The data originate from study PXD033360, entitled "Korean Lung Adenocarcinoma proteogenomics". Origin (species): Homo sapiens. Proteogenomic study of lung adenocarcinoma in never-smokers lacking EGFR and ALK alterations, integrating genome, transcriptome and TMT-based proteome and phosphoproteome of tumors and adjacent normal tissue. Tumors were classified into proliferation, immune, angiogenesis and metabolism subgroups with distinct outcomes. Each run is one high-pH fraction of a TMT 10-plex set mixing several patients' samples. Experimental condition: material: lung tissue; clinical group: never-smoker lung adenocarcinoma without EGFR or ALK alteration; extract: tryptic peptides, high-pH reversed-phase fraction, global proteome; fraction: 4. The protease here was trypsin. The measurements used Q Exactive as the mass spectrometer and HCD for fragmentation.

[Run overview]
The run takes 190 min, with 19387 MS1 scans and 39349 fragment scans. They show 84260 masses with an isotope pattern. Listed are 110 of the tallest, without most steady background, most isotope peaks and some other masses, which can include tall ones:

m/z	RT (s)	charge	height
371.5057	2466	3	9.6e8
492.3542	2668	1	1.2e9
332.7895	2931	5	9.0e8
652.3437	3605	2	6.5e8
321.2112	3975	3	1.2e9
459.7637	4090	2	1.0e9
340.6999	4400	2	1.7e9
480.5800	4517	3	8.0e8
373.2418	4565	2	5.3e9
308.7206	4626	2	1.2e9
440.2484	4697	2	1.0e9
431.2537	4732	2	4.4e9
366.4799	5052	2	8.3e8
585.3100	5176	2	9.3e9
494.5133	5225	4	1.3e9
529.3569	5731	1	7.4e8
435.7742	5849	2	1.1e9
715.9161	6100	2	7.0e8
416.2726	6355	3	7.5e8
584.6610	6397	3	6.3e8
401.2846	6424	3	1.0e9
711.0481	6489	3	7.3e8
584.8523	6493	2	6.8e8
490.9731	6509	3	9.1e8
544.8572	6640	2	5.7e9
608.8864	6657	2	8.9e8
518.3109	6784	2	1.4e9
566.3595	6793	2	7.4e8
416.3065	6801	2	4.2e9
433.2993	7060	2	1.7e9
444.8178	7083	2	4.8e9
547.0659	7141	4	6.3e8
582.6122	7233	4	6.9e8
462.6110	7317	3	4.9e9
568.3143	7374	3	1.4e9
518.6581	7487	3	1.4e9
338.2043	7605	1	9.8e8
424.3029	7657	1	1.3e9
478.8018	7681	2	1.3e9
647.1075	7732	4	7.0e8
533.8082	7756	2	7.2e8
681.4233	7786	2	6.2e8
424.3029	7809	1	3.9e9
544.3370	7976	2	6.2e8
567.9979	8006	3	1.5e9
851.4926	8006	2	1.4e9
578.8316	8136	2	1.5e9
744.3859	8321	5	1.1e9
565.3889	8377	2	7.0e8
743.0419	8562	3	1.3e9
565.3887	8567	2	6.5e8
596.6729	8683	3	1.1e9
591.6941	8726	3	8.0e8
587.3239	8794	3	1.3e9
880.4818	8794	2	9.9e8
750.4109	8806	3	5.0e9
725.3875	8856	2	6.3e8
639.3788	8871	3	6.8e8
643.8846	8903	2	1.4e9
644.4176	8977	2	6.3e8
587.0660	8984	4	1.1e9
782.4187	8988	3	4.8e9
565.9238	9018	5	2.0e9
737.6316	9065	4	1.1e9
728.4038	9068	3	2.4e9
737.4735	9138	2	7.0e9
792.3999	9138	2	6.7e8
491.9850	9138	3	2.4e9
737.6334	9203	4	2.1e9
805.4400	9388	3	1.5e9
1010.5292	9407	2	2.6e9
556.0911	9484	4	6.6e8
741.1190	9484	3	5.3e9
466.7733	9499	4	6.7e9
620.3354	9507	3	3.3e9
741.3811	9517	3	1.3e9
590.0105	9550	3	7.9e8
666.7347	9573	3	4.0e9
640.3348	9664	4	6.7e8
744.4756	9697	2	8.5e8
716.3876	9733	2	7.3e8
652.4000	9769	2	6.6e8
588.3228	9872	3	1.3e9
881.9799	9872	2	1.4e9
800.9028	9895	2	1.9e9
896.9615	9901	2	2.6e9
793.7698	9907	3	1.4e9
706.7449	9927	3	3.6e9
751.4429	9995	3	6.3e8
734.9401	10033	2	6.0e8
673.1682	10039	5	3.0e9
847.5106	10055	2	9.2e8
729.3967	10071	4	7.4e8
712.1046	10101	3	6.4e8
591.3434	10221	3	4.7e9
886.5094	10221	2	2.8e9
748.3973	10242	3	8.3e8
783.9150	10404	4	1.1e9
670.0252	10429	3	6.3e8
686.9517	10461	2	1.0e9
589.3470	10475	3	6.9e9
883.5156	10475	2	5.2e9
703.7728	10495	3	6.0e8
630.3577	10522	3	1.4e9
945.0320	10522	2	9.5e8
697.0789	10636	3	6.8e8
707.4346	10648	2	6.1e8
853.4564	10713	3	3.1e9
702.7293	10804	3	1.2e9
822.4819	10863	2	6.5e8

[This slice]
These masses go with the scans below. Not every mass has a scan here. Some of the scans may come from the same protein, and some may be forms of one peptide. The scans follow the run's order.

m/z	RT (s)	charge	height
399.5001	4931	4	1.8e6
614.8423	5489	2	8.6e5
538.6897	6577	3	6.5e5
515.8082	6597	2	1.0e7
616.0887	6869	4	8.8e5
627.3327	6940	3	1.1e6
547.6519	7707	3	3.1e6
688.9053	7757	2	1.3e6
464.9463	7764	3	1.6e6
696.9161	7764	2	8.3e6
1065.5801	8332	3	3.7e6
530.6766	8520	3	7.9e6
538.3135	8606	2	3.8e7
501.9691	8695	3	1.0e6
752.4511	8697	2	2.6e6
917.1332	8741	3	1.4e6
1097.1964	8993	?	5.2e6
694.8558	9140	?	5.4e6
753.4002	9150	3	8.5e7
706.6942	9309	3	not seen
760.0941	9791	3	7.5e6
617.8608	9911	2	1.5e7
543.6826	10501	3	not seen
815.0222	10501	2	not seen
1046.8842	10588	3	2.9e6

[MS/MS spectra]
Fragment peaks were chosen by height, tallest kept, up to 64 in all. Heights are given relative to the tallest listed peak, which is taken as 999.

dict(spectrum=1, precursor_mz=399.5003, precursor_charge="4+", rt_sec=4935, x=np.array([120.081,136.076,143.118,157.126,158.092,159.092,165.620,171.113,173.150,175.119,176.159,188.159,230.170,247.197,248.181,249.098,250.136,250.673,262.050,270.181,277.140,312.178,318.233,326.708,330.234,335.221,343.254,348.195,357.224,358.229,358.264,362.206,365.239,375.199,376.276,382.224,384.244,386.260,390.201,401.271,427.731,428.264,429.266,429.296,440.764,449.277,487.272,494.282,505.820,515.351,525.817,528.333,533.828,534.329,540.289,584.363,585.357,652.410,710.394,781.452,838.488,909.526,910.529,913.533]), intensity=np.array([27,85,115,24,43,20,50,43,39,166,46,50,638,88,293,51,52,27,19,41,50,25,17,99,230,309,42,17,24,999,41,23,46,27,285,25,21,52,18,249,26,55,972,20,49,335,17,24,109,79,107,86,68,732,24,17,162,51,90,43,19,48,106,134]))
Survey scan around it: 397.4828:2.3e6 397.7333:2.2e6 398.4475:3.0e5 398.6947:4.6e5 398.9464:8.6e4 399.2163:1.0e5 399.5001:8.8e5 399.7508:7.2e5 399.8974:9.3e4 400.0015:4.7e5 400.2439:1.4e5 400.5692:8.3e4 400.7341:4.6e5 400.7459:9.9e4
Proposed sequence: (+229.16)-QAVGLVEHRK(+229.16), 99%
From: Isoform 4 of Unconventional prefoldin RPB5 interactor 1 (URI1, O94763-4) (or a close relative)
Interpreted peaks:
- b1, 358.229
- b2, 429.266
- y7^2+, 534.329
- intact tag, 230.170
- y5^2+, 449.277
- y3^2+, 335.221
- y1, 376.276
- a2, 401.271
- a1, 330.234
- b4, 585.357
- int(AV-CO), 143.118
- y6^2+, 505.820
- y7-NH3^2+, 525.817
- y3-NH3^2+, 326.708
- b3, 528.333
- y2-NH3, 515.351
- y3-NH3, 652.410
- y5-NH3^2+, 440.764
- b7-NH3, 909.526
- int(AV), 171.113
- y4-NH3, 781.452
- int(VGL), 270.181
- y1-H2O, 358.264

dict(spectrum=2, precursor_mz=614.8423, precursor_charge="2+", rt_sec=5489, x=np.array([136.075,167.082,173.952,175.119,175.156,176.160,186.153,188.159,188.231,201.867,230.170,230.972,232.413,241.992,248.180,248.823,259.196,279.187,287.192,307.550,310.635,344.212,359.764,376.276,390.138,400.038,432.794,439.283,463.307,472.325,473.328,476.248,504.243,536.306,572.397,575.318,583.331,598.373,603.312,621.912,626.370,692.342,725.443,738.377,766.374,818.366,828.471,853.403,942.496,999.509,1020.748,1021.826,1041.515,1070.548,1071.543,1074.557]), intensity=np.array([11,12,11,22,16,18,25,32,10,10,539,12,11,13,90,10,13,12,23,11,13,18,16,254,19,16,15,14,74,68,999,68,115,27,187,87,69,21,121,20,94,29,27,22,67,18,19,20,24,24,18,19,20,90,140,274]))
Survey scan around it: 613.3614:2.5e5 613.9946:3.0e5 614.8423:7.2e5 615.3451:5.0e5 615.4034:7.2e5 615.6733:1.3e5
Proposed sequence: (+229.16)-GGC(+57.02)VYSK(+229.16), 99%
From: Histone-lysine N-methyltransferase EHMT2 (EHMT2, Q96KQ7)
Interpreted peaks:
- intact tag, 230.170
- y1, 376.276
- b4, 603.312
- b3, 504.243
- y3, 626.370
- a4, 575.318
- y2, 463.307
- a3, 476.248
- b5, 766.374
- y4, 725.443
- y6, 942.496
- b1, 287.192
- a5, 738.377
- b6, 853.403
- b2, 344.212
- a1, 259.196
- imm Y, 136.075

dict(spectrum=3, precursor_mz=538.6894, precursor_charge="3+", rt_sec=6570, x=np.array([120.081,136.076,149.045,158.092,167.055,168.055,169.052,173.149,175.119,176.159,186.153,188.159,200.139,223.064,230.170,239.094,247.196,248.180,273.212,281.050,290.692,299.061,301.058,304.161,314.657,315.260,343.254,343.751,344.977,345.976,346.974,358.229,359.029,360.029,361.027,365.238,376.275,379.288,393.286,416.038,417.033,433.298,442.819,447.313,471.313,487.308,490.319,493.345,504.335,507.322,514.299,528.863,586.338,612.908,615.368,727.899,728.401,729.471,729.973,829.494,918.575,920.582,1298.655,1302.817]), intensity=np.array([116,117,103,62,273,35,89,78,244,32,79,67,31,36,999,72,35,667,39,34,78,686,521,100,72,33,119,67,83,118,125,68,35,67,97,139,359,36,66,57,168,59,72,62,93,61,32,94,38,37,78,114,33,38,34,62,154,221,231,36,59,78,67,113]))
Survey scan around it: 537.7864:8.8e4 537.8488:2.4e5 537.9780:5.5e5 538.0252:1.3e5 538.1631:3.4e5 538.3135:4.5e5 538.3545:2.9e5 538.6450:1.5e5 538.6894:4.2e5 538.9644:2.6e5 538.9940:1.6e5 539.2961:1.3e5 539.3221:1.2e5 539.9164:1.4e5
Proposed sequence: (+229.16)-VK(+229.16)VVTAPATIR selected as M+1, 75% / something unlisted, 25%
From: Matrix-remodeling-associated protein 5 (MXRA5, Q9NR99), if the peptide is right
Interpreted peaks:
- intact tag, 230.170
- y1, 175.119
- b6^2+, 528.863
- b5^2+, 493.345
- b4^2+, 442.819
- b2^2+, 343.751
- b3^2+, 393.286
- y1-NH3, 158.092
- b8^2+, 612.908

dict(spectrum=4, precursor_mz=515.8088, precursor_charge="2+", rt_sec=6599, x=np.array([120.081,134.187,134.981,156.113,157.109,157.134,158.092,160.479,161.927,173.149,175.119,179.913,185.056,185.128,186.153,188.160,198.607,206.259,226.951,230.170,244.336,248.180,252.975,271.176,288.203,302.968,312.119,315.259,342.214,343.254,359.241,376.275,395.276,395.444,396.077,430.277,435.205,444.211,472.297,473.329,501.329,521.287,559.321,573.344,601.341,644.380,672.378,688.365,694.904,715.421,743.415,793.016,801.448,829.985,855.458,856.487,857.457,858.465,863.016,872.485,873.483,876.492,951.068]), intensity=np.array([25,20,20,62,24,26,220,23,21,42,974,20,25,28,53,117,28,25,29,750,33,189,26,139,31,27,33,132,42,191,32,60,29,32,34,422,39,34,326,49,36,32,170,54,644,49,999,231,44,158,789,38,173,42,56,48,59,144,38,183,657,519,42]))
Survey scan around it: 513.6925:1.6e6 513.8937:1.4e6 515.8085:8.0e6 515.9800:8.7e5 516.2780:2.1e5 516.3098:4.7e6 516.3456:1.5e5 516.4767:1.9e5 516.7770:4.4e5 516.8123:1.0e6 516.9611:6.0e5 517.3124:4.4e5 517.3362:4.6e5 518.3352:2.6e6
Proposed sequence: (+229.16)-LEEAALR, 99%
From: Myosin-7B (MYH7B, A7E2Y1) (or a close relative)
Interpreted peaks:
- b4, 672.378
- y1, 175.119
- b5, 743.415
- intact tag, 230.170
- b3, 601.341
- y4, 430.277
- b2, 472.297
- y6, 688.365
- y1-NH3, 158.092
- b1, 343.254
- y5, 559.321
- a5, 715.421
- y2-NH3, 271.176
- a1, 315.259
- a3, 573.344
- a4, 644.380
- y3-NH3, 342.214
- y3, 359.241
- y2, 288.203
- int(AL), 185.128
- int(AL-CO), 157.134
- y1-H2O, 157.109

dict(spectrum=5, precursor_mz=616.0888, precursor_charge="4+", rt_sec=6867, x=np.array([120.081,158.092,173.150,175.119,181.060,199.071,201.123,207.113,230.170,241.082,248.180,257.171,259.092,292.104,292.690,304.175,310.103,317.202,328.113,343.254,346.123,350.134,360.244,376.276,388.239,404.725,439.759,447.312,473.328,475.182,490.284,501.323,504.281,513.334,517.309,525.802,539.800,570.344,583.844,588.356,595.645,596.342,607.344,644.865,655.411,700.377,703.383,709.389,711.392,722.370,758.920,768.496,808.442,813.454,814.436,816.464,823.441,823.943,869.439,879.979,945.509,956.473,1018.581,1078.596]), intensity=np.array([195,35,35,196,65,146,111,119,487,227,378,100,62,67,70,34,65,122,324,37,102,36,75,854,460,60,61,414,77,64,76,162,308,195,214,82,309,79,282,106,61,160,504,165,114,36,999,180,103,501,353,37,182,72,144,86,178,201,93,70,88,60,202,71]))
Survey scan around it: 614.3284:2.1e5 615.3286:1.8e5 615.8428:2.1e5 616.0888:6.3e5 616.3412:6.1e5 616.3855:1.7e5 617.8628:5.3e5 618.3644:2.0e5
Proposed sequence: (+229.16)-SAISDIEVENRPLPGHTQLR, 99%
From: Valine--tRNA ligase, mitochondrial (VARS2, Q5ST30)
Interpreted peaks:
- b5, 703.383
- intact tag, 230.170
- b2, 388.239
- y13^2+, 758.920
- y4, 517.309
- y9, 1018.581
- y14^2+ 13C, 823.943
- y1, 175.119
- y7, 808.442
- y12^2+, 709.389
- y14^2+, 823.441
- y11^2+, 644.865
- b3, 501.323
- y14-H2O^2+, 814.436
- b1, 317.202
- b4, 588.356
- y6, 711.392
- b7, 945.509
- b6, 816.464
- b4-H2O, 570.344
- a3, 473.328
- a2, 360.244
- y15^2+, 879.979
- y7^2+, 404.725
- y12-H2O^2+, 700.377
- y1-NH3, 158.092

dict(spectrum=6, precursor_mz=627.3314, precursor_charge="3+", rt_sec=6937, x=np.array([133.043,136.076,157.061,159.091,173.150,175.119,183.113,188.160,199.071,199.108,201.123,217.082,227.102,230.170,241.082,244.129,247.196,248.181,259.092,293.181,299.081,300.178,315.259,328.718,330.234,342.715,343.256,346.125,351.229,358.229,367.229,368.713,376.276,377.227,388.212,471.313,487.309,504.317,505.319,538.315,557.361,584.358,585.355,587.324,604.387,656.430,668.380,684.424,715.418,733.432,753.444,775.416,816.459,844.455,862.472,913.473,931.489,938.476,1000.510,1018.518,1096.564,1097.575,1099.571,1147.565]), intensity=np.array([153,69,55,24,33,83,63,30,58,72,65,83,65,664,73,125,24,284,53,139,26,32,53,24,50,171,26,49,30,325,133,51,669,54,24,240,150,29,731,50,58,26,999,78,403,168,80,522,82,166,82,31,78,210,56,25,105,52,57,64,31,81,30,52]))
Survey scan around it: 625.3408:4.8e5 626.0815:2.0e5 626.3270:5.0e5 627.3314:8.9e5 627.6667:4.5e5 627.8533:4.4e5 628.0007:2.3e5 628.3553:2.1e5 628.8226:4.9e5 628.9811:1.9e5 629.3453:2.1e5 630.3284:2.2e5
Proposed sequence: (+229.16)-QLNVC(+57.02)SSEEVEK(+229.16), 99%
From: D-beta-hydroxybutyrate dehydrogenase, mitochondrial (BDH1, Q02338)
Interpreted peaks:
- b3, 585.355
- y2, 505.319
- y1, 376.276
- intact tag, 230.170
- b4, 684.424
- y3, 604.387
- b1, 358.229
- b2, 471.313
- b5, 844.455
- a4, 656.430
- y4, 733.432
- imm C(cam), 133.043
- y2-H2O, 487.309
- b6, 931.489
- int(SE), 217.082
- y4-H2O, 715.418
- a5, 816.459
- int(EE-H2O), 241.082
- b7, 1018.518
- a3, 557.361
- int(SE-H2O), 199.071
- b7-H2O, 1000.510
- y5, 862.472
- int(EE), 259.092
- b8, 1147.565
- a1, 330.234
- int(SEE), 346.125
- b6-H2O, 913.473

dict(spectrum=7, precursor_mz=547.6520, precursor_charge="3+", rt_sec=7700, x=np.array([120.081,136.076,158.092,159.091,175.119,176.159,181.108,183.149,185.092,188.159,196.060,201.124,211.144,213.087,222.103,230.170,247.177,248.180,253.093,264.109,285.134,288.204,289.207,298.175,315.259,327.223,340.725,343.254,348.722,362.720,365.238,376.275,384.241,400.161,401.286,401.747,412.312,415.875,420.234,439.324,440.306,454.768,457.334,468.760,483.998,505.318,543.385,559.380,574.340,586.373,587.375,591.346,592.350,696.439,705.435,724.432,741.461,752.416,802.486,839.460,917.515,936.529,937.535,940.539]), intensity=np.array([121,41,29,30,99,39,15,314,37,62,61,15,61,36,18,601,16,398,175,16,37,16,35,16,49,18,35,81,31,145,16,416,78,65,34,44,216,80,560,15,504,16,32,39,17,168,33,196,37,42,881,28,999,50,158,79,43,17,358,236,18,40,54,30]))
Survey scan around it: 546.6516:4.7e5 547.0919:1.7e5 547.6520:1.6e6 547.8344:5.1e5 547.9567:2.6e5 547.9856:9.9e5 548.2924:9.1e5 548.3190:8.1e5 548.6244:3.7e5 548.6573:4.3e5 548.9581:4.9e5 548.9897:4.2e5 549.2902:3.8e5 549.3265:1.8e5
Proposed sequence: (+229.16)-PIFHDPISEK(+229.16), 99%
From: Matrix-remodeling-associated protein 5 (MXRA5, Q9NR99)
Interpreted peaks:
- y3, 592.350
- b3, 587.375
- intact tag, 230.170
- b5^2+, 420.234
- b2, 440.306
- y1, 376.275
- y5, 802.486
- int(PI-CO), 183.149
- b5, 839.460
- a2, 412.312
- a3, 559.380
- int(HD), 253.093
- y2, 505.318
- y4, 705.435
- b4^2+, 362.720
- imm F, 120.081
- b4, 724.432
- int(FHD), 400.161
- int(PI), 211.144
- a4, 696.439
- y5^2+, 401.747
- b6^2+, 468.760
- int(FH), 285.134
- y3-H2O, 574.340
- int(DP-CO), 185.092
- int(DP), 213.087
- y6, 917.515
- b1, 327.223
- int(PIS), 298.175
- int(IS), 201.124

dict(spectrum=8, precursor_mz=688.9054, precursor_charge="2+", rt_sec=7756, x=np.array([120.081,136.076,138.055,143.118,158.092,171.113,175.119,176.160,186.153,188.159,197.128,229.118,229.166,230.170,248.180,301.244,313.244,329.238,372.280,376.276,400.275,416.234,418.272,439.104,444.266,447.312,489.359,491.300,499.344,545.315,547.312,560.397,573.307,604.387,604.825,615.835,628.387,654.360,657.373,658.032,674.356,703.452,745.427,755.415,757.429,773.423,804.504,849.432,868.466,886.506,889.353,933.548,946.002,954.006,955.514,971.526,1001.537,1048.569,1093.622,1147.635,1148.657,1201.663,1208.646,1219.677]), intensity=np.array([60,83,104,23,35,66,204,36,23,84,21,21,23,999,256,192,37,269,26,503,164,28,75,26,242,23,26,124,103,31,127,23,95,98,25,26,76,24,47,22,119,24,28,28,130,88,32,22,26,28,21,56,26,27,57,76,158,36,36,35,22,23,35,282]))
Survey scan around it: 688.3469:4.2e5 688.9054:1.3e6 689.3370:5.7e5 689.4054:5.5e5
Proposed sequence: (+229.16)-VDETVLDK(+229.16), 99%
From: Sulfotransferase 1C2 (SULT1C2, O00338)
Interpreted peaks:
- intact tag, 230.170
- y1, 376.276
- b1, 329.238
- b2, 444.266
- a1, 301.244
- b7, 1001.537
- y2, 491.300
- b4, 674.356
- y3, 604.387
- b3, 573.307
- b5, 773.423
- y6, 933.548
- y7, 1048.569
- y5, 804.504
- a3, 545.315
- a5, 745.427
- b5-H2O, 755.415
- b6, 886.506
- y4, 703.452

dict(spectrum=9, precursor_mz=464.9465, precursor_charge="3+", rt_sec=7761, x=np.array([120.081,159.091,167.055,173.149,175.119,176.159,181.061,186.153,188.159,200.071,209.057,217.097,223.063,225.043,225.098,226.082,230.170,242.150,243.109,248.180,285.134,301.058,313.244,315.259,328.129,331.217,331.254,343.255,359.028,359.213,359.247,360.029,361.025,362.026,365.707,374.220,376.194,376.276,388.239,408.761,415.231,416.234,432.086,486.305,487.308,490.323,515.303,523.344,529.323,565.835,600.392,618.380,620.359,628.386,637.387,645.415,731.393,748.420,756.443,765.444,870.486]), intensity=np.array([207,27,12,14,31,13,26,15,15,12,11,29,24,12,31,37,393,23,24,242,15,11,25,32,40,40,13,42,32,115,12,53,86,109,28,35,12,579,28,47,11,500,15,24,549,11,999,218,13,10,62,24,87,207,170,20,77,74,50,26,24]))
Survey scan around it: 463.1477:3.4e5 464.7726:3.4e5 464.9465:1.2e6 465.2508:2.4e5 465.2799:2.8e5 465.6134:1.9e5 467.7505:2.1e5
Proposed sequence: (+229.16)-EGVIQNFK(+229.16), 99%
From: Afadin (AFDN, P55196)
Interpreted peaks:
- b3, 515.303
- y1, 376.276
- a3, 487.308
- b2, 416.234
- intact tag, 230.170
- y2, 523.344
- b4, 628.386
- imm F, 120.081
- y3, 637.387
- b1, 359.213
- y3-NH3, 620.359
- y4-NH3, 748.420
- a4, 600.392
- b5, 756.443
- a1, 331.217
- a2, 388.239
- y4, 765.444
- b6, 870.486
- int(QN), 243.109
- int(IQ), 242.150
- y1-NH3, 359.247

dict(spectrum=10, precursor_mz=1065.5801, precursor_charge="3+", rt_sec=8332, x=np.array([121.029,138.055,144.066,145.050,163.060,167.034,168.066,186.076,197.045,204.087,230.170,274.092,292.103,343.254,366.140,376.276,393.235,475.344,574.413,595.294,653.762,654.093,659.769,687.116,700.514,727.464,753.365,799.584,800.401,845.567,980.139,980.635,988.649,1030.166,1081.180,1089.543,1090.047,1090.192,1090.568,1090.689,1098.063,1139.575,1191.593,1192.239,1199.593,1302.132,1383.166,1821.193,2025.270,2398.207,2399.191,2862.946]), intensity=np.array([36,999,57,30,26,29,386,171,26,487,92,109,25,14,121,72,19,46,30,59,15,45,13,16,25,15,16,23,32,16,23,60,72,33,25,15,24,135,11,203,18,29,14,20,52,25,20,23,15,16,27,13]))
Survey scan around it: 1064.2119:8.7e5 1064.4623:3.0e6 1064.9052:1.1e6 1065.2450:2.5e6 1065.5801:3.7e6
Proposed sequence: (+229.16)-IK(+229.16)VFANGTLVVK(+229.16) plus an N-glycan near 1216 Da; its composition is open, taking the precursor as the M+2 isotope peak, 90%
From: Matrix-remodeling-associated protein 5 (MXRA5, Q9NR99)
Interpreted peaks:
- HexNAc fragment, 138.055
- HexNAc, 204.087
- HexNAc-2H2O, 168.066
- Y1^2+ 13C, 1090.689
- HexNAc-H2O, 186.076
- Y1^2+, 1090.192
- HexHexNAc, 366.140
- intact tag, 230.170
- Y0^2+, 988.649
- y1, 376.276
- HexNAc fragment, 144.066
- y2, 475.344
- y3, 574.413
- b2, 700.514
- b3, 799.584
- y6, 845.567
- b1, 343.254

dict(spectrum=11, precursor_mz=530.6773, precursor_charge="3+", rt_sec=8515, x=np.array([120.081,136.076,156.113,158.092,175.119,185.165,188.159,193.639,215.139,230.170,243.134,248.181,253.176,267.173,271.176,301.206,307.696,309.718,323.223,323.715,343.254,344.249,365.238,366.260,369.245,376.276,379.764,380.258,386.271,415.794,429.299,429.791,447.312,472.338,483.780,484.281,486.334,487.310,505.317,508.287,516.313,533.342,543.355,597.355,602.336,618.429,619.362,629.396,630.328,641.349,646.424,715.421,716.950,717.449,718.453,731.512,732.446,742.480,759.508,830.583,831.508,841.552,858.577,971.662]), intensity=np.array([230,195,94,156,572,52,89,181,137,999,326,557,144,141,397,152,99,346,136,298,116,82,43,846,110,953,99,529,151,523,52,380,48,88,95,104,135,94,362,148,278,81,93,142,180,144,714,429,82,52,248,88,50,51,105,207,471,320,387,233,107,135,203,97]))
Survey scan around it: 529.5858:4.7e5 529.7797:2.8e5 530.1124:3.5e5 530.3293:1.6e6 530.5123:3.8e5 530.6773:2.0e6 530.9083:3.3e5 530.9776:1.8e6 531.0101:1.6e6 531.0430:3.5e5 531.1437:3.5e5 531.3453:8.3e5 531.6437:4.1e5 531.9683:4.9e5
Proposed sequence: (+229.16)-RFILVLNEK(+229.16), 99%
From: DNA repair protein XRCC4 (XRCC4, Q13426)
Interpreted peaks:
- intact tag, 230.170
- y1, 376.276
- y3, 619.362
- b4^2+, 380.258
- y4, 732.446
- b3-NH3, 629.396
- b4, 759.508
- b5^2+, 429.791
- y2, 505.317
- b4-NH3, 742.480
- b3^2+, 323.715
- b2-NH3, 516.313
- b3, 646.424
- a5, 830.583
- imm F, 120.081
- a4, 731.512
- b5, 858.577
- b1^2+, 193.639
- y3-NH3, 602.336
- b1, 386.271
- a3, 618.429
- b2^2+, 267.173
- b6^2+, 486.334
- b5-NH3, 841.552
- y5, 831.508
- b6, 971.662
- y2-H2O, 487.310
- b7^2+, 543.355
- y4-NH3, 715.421
- b2, 533.342

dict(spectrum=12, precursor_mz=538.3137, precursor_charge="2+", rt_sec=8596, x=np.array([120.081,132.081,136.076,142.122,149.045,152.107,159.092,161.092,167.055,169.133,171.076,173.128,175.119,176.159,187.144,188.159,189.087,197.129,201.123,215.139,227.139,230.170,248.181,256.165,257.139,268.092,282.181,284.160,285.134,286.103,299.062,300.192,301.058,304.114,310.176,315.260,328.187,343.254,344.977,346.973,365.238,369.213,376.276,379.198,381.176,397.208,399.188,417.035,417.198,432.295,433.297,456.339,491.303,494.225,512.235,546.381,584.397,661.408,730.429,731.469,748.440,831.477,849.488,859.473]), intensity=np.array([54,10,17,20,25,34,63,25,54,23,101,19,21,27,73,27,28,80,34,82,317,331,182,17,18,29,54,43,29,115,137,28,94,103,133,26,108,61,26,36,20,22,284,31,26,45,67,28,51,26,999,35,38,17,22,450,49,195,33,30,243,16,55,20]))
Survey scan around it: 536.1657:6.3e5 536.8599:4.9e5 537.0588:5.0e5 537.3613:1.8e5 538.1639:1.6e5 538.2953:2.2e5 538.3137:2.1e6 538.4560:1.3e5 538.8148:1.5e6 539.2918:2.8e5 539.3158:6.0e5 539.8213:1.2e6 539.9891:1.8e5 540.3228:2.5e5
Proposed sequence: (+42.01)-ALTSDLGK(+229.16), 99%
From: Sulfotransferase 1C2 (SULT1C2, O00338)
Interpreted peaks:
- y2, 433.297
- y3, 546.381
- intact tag, 230.170
- b2, 227.139
- y1, 376.276
- y5, 748.440
- y4, 661.408
- b3-H2O, 310.176
- int(TSD-H2O), 286.103
- b3, 328.187
- int(TSD), 304.114
- int(TS-H2O), 171.076
- int(LT), 215.139
- int(LT-H2O), 197.129
- int(LT-CO), 187.144
- y6, 849.488
- int(LTSD), 417.198
- b4-H2O, 397.208
- y5-H2O, 730.429
- int(TS), 189.087
- a3, 300.192
- int(TS-CO), 161.092
- b5-H2O, 512.235
- y6-H2O, 831.477

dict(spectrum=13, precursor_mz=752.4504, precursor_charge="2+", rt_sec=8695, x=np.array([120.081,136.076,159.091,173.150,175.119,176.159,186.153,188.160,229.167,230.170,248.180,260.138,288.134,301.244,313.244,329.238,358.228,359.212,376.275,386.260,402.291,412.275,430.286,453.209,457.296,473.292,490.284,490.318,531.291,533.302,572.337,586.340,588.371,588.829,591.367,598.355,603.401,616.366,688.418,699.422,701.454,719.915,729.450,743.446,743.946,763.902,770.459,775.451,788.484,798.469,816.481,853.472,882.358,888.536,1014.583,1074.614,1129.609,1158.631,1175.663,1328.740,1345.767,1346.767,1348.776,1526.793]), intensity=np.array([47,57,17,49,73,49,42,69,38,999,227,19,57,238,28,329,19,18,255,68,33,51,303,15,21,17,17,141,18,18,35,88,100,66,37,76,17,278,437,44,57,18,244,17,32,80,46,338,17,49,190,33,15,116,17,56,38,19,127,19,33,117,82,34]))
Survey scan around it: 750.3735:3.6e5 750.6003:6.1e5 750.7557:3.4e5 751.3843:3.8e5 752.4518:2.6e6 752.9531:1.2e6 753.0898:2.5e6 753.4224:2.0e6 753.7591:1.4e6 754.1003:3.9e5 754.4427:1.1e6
Proposed sequence: (+229.16)-VTWLSPTNK(+229.16), 99%
From: Matrix-remodeling-associated protein 5 (MXRA5, Q9NR99)
Interpreted peaks:
- intact tag, 230.170
- y4, 688.418
- y5, 775.451
- b1, 329.238
- b2, 430.286
- b3, 616.366
- y1, 376.275
- b4, 729.450
- a1, 301.244
- b5, 816.481
- y2, 490.318
- y8, 1175.663
- y6, 888.536
- a3, 588.371
- b3-H2O, 598.355
- int(TW), 288.134
- a4, 701.454
- y7, 1074.614
- b2-H2O, 412.275
- b5-H2O, 798.469
- y3, 591.367
- a2, 402.291
- y8-NH3, 1158.631
- int(TW-CO), 260.138
- parent-H2O^2+, 743.446
- a5, 788.484
- y2-NH3, 473.292
- imm W, 159.091
- b7, 1014.583

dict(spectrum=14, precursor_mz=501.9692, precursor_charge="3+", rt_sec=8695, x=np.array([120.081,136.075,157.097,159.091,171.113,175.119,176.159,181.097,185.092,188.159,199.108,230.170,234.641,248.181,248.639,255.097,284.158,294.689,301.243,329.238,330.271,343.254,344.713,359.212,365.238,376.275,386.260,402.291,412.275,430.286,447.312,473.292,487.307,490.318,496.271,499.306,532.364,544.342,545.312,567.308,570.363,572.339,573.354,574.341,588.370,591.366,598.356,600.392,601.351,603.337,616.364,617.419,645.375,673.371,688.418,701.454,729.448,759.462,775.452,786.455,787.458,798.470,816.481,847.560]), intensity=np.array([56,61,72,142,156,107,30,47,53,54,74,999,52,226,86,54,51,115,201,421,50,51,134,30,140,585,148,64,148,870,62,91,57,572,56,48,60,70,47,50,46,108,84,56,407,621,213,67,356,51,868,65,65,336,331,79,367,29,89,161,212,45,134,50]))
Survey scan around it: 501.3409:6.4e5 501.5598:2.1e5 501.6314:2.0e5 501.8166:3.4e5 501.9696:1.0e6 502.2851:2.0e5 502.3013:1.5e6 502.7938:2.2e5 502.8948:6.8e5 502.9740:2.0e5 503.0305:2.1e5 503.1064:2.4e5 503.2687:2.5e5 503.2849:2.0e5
Same neutral mass as scan 13, at another charge and at about the same time. Recurring here: scan 13's b3, b4, b5, y1, y2, y3, y4 and y5.
Proposed sequence: (+229.16)-VTWLSPTNK(+229.16), 99%
From: Matrix-remodeling-associated protein 5 (MXRA5, Q9NR99)
Interpreted peaks:
- intact tag, 230.170
- b2, 430.286
- b3, 616.364
- y3, 591.366
- y1, 376.275
- y2, 490.318
- b1, 329.238
- a3, 588.370
- b4, 729.448
- y4, 688.418
- b3-H2O, 598.356
- a1, 301.243
- int(PT-CO), 171.113
- b2-H2O, 412.275
- imm W, 159.091
- y4^2+, 344.713
- b5, 816.481
- y2-NH3, 473.292
- y5, 775.452
- y3-H2O, 573.354
- a4, 701.454
- int(PT), 199.108
- int(SP-CO), 157.097
- a2, 402.291
- y3-NH3, 574.341
- int(SP), 185.092
- int(PT-H2O), 181.097
- b5-H2O, 798.470

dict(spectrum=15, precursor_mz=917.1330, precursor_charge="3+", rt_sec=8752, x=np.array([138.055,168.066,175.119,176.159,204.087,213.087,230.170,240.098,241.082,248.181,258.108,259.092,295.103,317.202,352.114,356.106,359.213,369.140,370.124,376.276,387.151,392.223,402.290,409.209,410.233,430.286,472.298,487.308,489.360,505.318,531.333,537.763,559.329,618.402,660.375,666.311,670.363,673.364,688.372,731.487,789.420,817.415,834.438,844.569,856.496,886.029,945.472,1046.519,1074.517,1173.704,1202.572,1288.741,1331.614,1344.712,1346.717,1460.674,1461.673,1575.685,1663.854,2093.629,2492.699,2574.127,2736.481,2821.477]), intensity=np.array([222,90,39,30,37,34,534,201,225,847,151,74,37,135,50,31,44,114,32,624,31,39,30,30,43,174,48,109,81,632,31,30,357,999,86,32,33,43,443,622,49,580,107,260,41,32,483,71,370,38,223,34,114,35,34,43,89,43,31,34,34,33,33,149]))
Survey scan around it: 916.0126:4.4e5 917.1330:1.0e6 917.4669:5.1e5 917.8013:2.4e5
Proposed sequence: (+229.16)-SIEEEQEQEEDGGSQLILEK(+229.16) selected as M+1, 99%
From: Matrix-remodeling-associated protein 5 (MXRA5, Q9NR99)
Interpreted peaks:
- y3, 618.402
- y2, 505.318
- y1, 376.276
- y4, 731.487
- b5, 817.415
- intact tag, 230.170
- b6, 945.472
- b4, 688.372
- b7, 1074.517
- b3, 559.329
- y5, 844.569
- int(EE-H2O), 241.082
- b8, 1202.572
- int(EQ-H2O), 240.098
- b2, 430.286
- int(EQ), 258.108
- b1, 317.202
- b9, 1331.614
- int(EEQ-H2O), 369.140
- y2-H2O, 487.308
- a4, 660.375
- int(EE), 259.092
- a7, 1046.519
- a5, 789.420
- b11, 1575.685
- y9, 1173.704
- y10, 1288.741
- b4-H2O, 670.363
- a3, 531.333
- int(EEQ), 387.151
- a2, 402.290

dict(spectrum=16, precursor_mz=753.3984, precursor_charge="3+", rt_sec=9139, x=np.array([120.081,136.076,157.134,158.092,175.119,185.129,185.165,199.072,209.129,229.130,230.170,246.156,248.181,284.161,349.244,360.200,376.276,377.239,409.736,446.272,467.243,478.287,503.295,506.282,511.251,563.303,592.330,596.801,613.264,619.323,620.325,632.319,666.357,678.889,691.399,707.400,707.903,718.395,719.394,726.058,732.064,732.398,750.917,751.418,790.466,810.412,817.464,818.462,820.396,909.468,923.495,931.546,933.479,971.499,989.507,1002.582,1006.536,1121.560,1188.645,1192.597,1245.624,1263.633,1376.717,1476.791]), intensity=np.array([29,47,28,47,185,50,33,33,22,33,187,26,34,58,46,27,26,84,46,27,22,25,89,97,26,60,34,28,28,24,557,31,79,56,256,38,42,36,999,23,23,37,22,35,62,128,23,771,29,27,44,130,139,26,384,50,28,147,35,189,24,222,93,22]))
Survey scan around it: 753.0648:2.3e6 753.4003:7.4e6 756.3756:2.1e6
Proposed sequence: (+229.16)-FEGGVVIAADM(+15.99)LGSYGSLAR, 90%
From: Proteasome subunit beta type-4 (PSMB4, P28070)
Interpreted peaks:
- b5, 719.394
- b6, 818.462
- b4, 620.325
- a5, 691.399
- y13-CH4SO, 1263.633
- y12-CH4SO, 1192.597
- intact tag, 230.170
- y1, 175.119
- y11-CH4SO, 1121.560
- b7, 931.546
- y8, 810.412
- b2, 506.282
- y14-CH4SO, 1376.717
- y5, 503.295
- b1, 377.239
- y6, 666.357
- a6, 790.466
- b3, 563.303
- int(IA), 185.129
- b8, 1002.582
- y1-NH3, 158.092
- imm Y, 136.076
- a1, 349.244
- y9, 923.495
- parent-CH4SO^3+ 13C, 732.398
- b10, 1188.645
- a4, 592.330
- y2-NH3, 229.130
- imm F, 120.081
- y10-CH4SO, 1006.536
- int(IA-CO), 157.134
- y4, 446.272
- y2, 246.156
- a2, 478.287
- parent-CH4SO^3+, 732.064

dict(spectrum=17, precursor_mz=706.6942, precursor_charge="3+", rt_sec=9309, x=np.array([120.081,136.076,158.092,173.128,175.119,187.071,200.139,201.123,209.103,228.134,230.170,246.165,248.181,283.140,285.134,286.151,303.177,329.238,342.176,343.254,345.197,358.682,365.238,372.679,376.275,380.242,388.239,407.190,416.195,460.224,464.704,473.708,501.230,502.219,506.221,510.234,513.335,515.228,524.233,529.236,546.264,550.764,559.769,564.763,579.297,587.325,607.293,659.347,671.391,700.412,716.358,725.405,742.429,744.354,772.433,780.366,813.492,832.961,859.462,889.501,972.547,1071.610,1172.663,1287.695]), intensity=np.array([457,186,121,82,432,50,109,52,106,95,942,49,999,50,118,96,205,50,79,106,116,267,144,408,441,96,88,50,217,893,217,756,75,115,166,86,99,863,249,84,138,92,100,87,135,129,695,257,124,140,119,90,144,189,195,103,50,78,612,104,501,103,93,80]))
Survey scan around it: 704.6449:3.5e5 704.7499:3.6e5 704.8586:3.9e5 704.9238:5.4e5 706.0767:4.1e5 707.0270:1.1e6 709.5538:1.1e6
Proposed sequence: (+229.16)-DDFHSDTVLSILNEQR, 99%
From: Zinc finger and BTB domain-containing protein 38 (ZBTB38, Q8NAP3)
Interpreted peaks:
- intact tag, 230.170
- b2, 460.224
- b7-H2O^2+, 515.228
- b6^2+, 473.708
- b3, 607.293
- y7, 859.462
- y8, 972.547
- imm F, 120.081
- y1, 175.119
- b4^2+, 372.679
- y5, 659.347
- b7^2+, 524.233
- b5^2+, 416.195
- b6-H2O^2+, 464.704
- y2, 303.177
- y6, 772.433
- b4, 744.354
- y4, 546.264
- a3, 579.297
- y1-NH3, 158.092
- a4, 716.358
- int(FH), 285.134
- b1, 345.197
- int(LN-CO), 200.139
- y9, 1071.610
- y2-NH3, 286.151
- int(LN), 228.134
- y10, 1172.663
- b8-H2O^2+, 564.763
- y4-NH3, 529.236
- int(TV-CO), 173.128
- y11, 1287.695
- int(TV), 201.123
- b5-H2O^2+, 407.190

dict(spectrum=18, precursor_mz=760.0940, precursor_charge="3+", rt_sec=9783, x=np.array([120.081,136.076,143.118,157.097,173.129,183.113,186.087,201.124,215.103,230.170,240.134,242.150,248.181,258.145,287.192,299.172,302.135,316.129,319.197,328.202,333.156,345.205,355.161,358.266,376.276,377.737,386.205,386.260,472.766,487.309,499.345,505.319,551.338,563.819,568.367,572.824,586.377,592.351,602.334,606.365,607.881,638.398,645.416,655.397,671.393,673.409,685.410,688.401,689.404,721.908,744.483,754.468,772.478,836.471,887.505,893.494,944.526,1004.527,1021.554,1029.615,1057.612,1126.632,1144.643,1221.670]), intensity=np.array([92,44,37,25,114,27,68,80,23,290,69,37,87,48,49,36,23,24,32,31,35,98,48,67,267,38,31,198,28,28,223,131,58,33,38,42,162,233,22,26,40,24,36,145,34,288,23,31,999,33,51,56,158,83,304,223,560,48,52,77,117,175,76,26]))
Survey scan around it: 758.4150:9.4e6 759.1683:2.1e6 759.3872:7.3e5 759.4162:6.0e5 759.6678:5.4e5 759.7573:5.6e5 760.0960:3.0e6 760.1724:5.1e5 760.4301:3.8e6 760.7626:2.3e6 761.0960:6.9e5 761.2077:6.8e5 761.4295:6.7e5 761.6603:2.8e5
Proposed sequence: (+229.16)-GVISSVDGISLQGFPSEK(+229.16), 99%
From: Zinc finger FYVE domain-containing protein 16 (ZFYVE16, Q7Z3T8)
Interpreted peaks:
- y4, 689.404
- b8, 944.526
- b7, 887.505
- intact tag, 230.170
- b5, 673.409
- y1, 376.276
- y3, 592.351
- y6, 893.494
- b3, 499.345
- b2, 386.260
- b10-H2O, 1126.632
- b4, 586.377
- b6, 772.478
- b5-H2O, 655.397
- y2, 505.319
- b9, 1057.612
- int(IS-CO), 173.129
- y4^2+, 345.205
- imm F, 120.081
- y5, 836.471
- int(IS), 201.124
- a9, 1029.615
- b10, 1144.643
- int(GIS-H2O), 240.134
- int(QG), 186.087
- a2, 358.266
- b6-H2O, 754.468
- y7, 1021.554
- a6, 744.483
- b1, 287.192
- int(GIS), 258.145
- y7-NH3, 1004.527
- b4-H2O, 568.367
- int(LQ), 242.150
- a5, 645.416
- int(LQG), 299.172
- int(QGF), 333.156
- y4-H2O, 671.393
- int(SLQG), 386.205
- y2-H2O, 487.309
- int(IS-H2O), 183.113
- y9, 1221.670
- int(VD), 215.103
- int(SVD), 302.135
- y9-H2O^2+, 602.334

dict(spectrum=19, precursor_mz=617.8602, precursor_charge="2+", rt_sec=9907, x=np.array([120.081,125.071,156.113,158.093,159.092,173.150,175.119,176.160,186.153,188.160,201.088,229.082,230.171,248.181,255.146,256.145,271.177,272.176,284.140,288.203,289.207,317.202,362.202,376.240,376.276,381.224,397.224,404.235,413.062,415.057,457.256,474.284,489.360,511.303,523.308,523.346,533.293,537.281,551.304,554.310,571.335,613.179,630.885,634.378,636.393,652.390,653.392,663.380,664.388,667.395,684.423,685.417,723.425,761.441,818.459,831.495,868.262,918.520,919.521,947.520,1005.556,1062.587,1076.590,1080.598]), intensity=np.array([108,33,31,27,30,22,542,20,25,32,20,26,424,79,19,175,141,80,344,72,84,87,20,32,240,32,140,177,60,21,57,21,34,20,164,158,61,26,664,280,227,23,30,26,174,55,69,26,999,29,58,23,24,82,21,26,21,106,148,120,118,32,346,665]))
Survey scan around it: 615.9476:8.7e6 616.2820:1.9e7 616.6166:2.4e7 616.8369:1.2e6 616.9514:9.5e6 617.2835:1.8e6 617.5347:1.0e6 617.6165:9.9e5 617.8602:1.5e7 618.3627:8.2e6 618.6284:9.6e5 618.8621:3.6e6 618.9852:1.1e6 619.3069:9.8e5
Proposed sequence: (+229.16)-SSFLPWIR, 99%
From: Cathepsin G (CTSG, P08311)
Interpreted peaks:
- b4, 664.388
- b3, 551.304
- y1, 175.119
- intact tag, 230.171
- int(PW), 284.140
- y4-NH3, 554.310
- y4, 571.335
- b2, 404.235
- int(PW-CO), 256.145
- a4, 636.393
- a3, 523.308
- a6, 919.521
- y2-NH3, 271.177
- int(LPW), 397.224
- b6, 947.520
- imm F, 120.081
- y7, 918.520
- b1, 317.202
- a1, 289.207
- b5, 761.441
- y2, 288.203
- b3-H2O, 533.293
- y5, 684.423
- y3-NH3, 457.256
- a2, 376.240
- imm W, 159.092
- y5-NH3, 667.395
- y1-NH3, 158.093
- y6, 831.495
- y3, 474.284

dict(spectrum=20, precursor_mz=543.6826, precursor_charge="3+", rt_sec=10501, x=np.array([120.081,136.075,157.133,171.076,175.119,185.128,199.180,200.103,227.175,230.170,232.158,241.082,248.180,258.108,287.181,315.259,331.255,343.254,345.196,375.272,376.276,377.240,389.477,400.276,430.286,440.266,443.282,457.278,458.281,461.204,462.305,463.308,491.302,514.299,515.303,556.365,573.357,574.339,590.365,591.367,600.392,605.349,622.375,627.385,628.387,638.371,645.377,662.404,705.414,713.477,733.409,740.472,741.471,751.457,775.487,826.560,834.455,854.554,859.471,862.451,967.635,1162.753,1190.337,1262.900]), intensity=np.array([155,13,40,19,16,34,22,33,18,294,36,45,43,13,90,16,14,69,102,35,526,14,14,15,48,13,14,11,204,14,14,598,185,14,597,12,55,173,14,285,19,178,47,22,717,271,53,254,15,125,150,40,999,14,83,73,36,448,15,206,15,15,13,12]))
Proposed sequence: (+229.16)-LGDLLLLAQSK(+229.16), 99%
From: Proline-rich protein 5-like (PRR5L, Q6MZQ0)
Interpreted peaks:
- b5, 741.471
- b4, 628.387
- y2, 463.308
- b3, 515.303
- y1, 376.276
- b6, 854.554
- intact tag, 230.170
- y3, 591.367
- y4, 662.404
- y3-NH3, 574.339
- a5, 713.477
- y3-H2O^2+, 287.181
- y5, 775.487
- a6, 826.560
- b1, 343.254
- y3-H2O, 573.357
- y4-NH3, 645.377
- int(LA-CO), 157.133
- y2^2+, 232.158
- int(LA), 185.128
- int(AQ), 200.103
- int(LL-CO), 199.180
- a4, 600.392
- int(LL), 227.175
- a1, 315.259
- b7, 967.635
- b2, 400.276

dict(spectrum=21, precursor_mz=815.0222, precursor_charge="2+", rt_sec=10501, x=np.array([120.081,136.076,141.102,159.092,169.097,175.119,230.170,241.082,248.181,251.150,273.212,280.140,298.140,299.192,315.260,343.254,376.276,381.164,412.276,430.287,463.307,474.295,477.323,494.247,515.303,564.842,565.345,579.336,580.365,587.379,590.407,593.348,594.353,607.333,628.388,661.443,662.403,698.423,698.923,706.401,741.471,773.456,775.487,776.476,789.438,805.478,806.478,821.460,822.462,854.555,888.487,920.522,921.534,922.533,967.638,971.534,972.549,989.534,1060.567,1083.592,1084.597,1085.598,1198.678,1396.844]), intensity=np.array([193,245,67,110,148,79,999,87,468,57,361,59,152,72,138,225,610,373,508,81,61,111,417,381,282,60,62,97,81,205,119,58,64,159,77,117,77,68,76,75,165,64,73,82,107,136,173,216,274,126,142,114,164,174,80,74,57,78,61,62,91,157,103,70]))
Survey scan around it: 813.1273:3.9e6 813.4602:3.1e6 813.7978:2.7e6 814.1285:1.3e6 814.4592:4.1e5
Same neutral mass as scan 20, at another charge and at about the same time. The peaks in common include scan 20's b4, b5, b6, b7, y1, y2, y4 and y5.
Proposed sequence: (+229.16)-LGDLLLLAQSK(+229.16), 99%
From: Proline-rich protein 5-like (PRR5L, Q6MZQ0)
Interpreted peaks:
- intact tag, 230.170
- y1, 376.276
- b3, 515.303
- b1, 343.254
- b5, 741.471
- a1, 315.260
- b6, 854.555
- b7, 967.638
- y4, 662.403
- b4, 628.388
- y5, 775.487
- y2, 463.307

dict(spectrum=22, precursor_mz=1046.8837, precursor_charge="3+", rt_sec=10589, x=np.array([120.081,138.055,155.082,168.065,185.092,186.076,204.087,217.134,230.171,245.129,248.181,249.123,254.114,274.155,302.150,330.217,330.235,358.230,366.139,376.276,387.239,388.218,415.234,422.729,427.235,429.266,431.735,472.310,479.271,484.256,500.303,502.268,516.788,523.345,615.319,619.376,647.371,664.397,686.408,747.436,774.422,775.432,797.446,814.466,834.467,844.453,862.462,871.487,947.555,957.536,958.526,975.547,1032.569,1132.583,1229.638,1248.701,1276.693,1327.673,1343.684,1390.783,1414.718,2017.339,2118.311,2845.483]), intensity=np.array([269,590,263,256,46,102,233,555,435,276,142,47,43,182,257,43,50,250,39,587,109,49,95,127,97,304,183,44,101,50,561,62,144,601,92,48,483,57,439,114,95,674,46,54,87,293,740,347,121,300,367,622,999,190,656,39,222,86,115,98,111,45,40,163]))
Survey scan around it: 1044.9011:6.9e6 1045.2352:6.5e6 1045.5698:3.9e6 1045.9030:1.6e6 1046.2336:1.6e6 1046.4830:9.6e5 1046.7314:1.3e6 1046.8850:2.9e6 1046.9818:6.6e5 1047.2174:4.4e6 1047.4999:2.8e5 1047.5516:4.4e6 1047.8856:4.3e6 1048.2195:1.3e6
Proposed sequence: (+229.16)-QAAFQSLGPFISTFANPSSSGQYFK(+229.16), 99%
From: Serine/threonine-protein phosphatase 4 regulatory subunit 1 (PPP4R1, Q8TF05)
Interpreted peaks:
- b8, 1032.569
- b6, 862.462
- b5, 775.432
- y9, 1229.638
- b7, 975.547
- y2, 523.345
- y1, 376.276
- b3, 500.303
- int(PF-CO), 217.134
- b4, 647.371
- y3, 686.408
- intact tag, 230.171
- y6, 958.526
- y5, 871.487
- b2, 429.266
- b7-H2O, 957.536
- b6-H2O, 844.453
- int(PF), 245.129
- imm F, 120.081
- int(GP), 155.082
- int(GPF), 302.150
- b1, 358.230
- b10, 1276.693
- y8, 1132.583
- a7, 947.555
- y10, 1343.684
- a5, 747.436
- y11, 1414.718
- int(LGPF), 415.234
- y9^2+, 615.319
- a6, 834.467
- y4, 814.466
- a1, 330.235
- a4, 619.376
- int(TF), 249.123
- y4-NH3, 797.446
- int(PS), 185.092
- a3, 472.310
- a10, 1248.701

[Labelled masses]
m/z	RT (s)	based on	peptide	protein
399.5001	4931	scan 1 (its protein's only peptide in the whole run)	(+229.16)-QAVGLVEHRK(+229.16)	URI1 (or a close relative) (rests on one peptide)
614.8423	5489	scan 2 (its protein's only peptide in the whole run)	(+229.16)-GGC(+57.02)VYSK(+229.16)	EHMT2 (rests on one peptide)
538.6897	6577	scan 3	(+229.16)-VK(+229.16)VVTAPATIR selected as M+1 (uncertain)	MXRA5, if the peptide is right
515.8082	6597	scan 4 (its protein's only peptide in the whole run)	(+229.16)-LEEAALR	MYH7B (or a close relative) (rests on one peptide)
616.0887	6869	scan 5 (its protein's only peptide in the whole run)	(+229.16)-SAISDIEVENRPLPGHTQLR	VARS2 (rests on one peptide)
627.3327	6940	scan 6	(+229.16)-QLNVC(+57.02)SSEEVEK(+229.16)	BDH1
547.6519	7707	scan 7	(+229.16)-PIFHDPISEK(+229.16)	MXRA5
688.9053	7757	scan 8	(+229.16)-VDETVLDK(+229.16)	SULT1C2
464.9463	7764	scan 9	(+229.16)-EGVIQNFK(+229.16)	AFDN
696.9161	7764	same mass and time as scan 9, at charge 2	(+229.16)-EGVIQNFK(+229.16)	AFDN
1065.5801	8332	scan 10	(+229.16)-IK(+229.16)VFANGTLVVK(+229.16) plus an N-glycan near 1216 Da; its composition is open, taking the precursor as the M+2 isotope peak	MXRA5
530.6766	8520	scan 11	(+229.16)-RFILVLNEK(+229.16)	XRCC4
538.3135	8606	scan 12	(+42.01)-ALTSDLGK(+229.16)	SULT1C2
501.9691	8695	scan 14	(+229.16)-VTWLSPTNK(+229.16)	MXRA5
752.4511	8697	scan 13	(+229.16)-VTWLSPTNK(+229.16)	MXRA5
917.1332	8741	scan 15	(+229.16)-SIEEEQEQEEDGGSQLILEK(+229.16) selected as M+1	MXRA5
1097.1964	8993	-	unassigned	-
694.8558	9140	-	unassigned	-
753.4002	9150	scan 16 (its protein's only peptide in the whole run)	(+229.16)-FEGGVVIAADM(+15.99)LGSYGSLAR	PSMB4 (rests on one peptide)
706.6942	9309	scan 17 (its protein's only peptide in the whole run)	(+229.16)-DDFHSDTVLSILNEQR	ZBTB38 (rests on one peptide)
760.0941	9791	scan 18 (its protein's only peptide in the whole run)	(+229.16)-GVISSVDGISLQGFPSEK(+229.16)	ZFYVE16 (rests on one peptide)
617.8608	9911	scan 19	(+229.16)-SSFLPWIR	CTSG
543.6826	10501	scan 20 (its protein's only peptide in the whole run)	(+229.16)-LGDLLLLAQSK(+229.16)	PRR5L (rests on one peptide)
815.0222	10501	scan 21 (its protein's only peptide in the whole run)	(+229.16)-LGDLLLLAQSK(+229.16)	PRR5L (rests on one peptide)
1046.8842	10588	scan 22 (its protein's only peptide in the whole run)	(+229.16)-QAAFQSLGPFISTFANPSSSGQYFK(+229.16)	PPP4R1 (rests on one peptide)

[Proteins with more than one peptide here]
- Scans 7, 10, 13, 14 and 15: 4 peptides of Matrix-remodeling-associated protein 5 (MXRA5, Q9NR99). These scans cover residues 291-310, 2198-2209, 2378-2386 and 2542-2551 of its 2828 residues. Scan 3 may belong here too.
- Scans 8 and 12: 2 peptides of Sulfotransferase 1C2 (SULT1C2, O00338). These scans cover residues 2-9 and 216-223 of its 296 residues.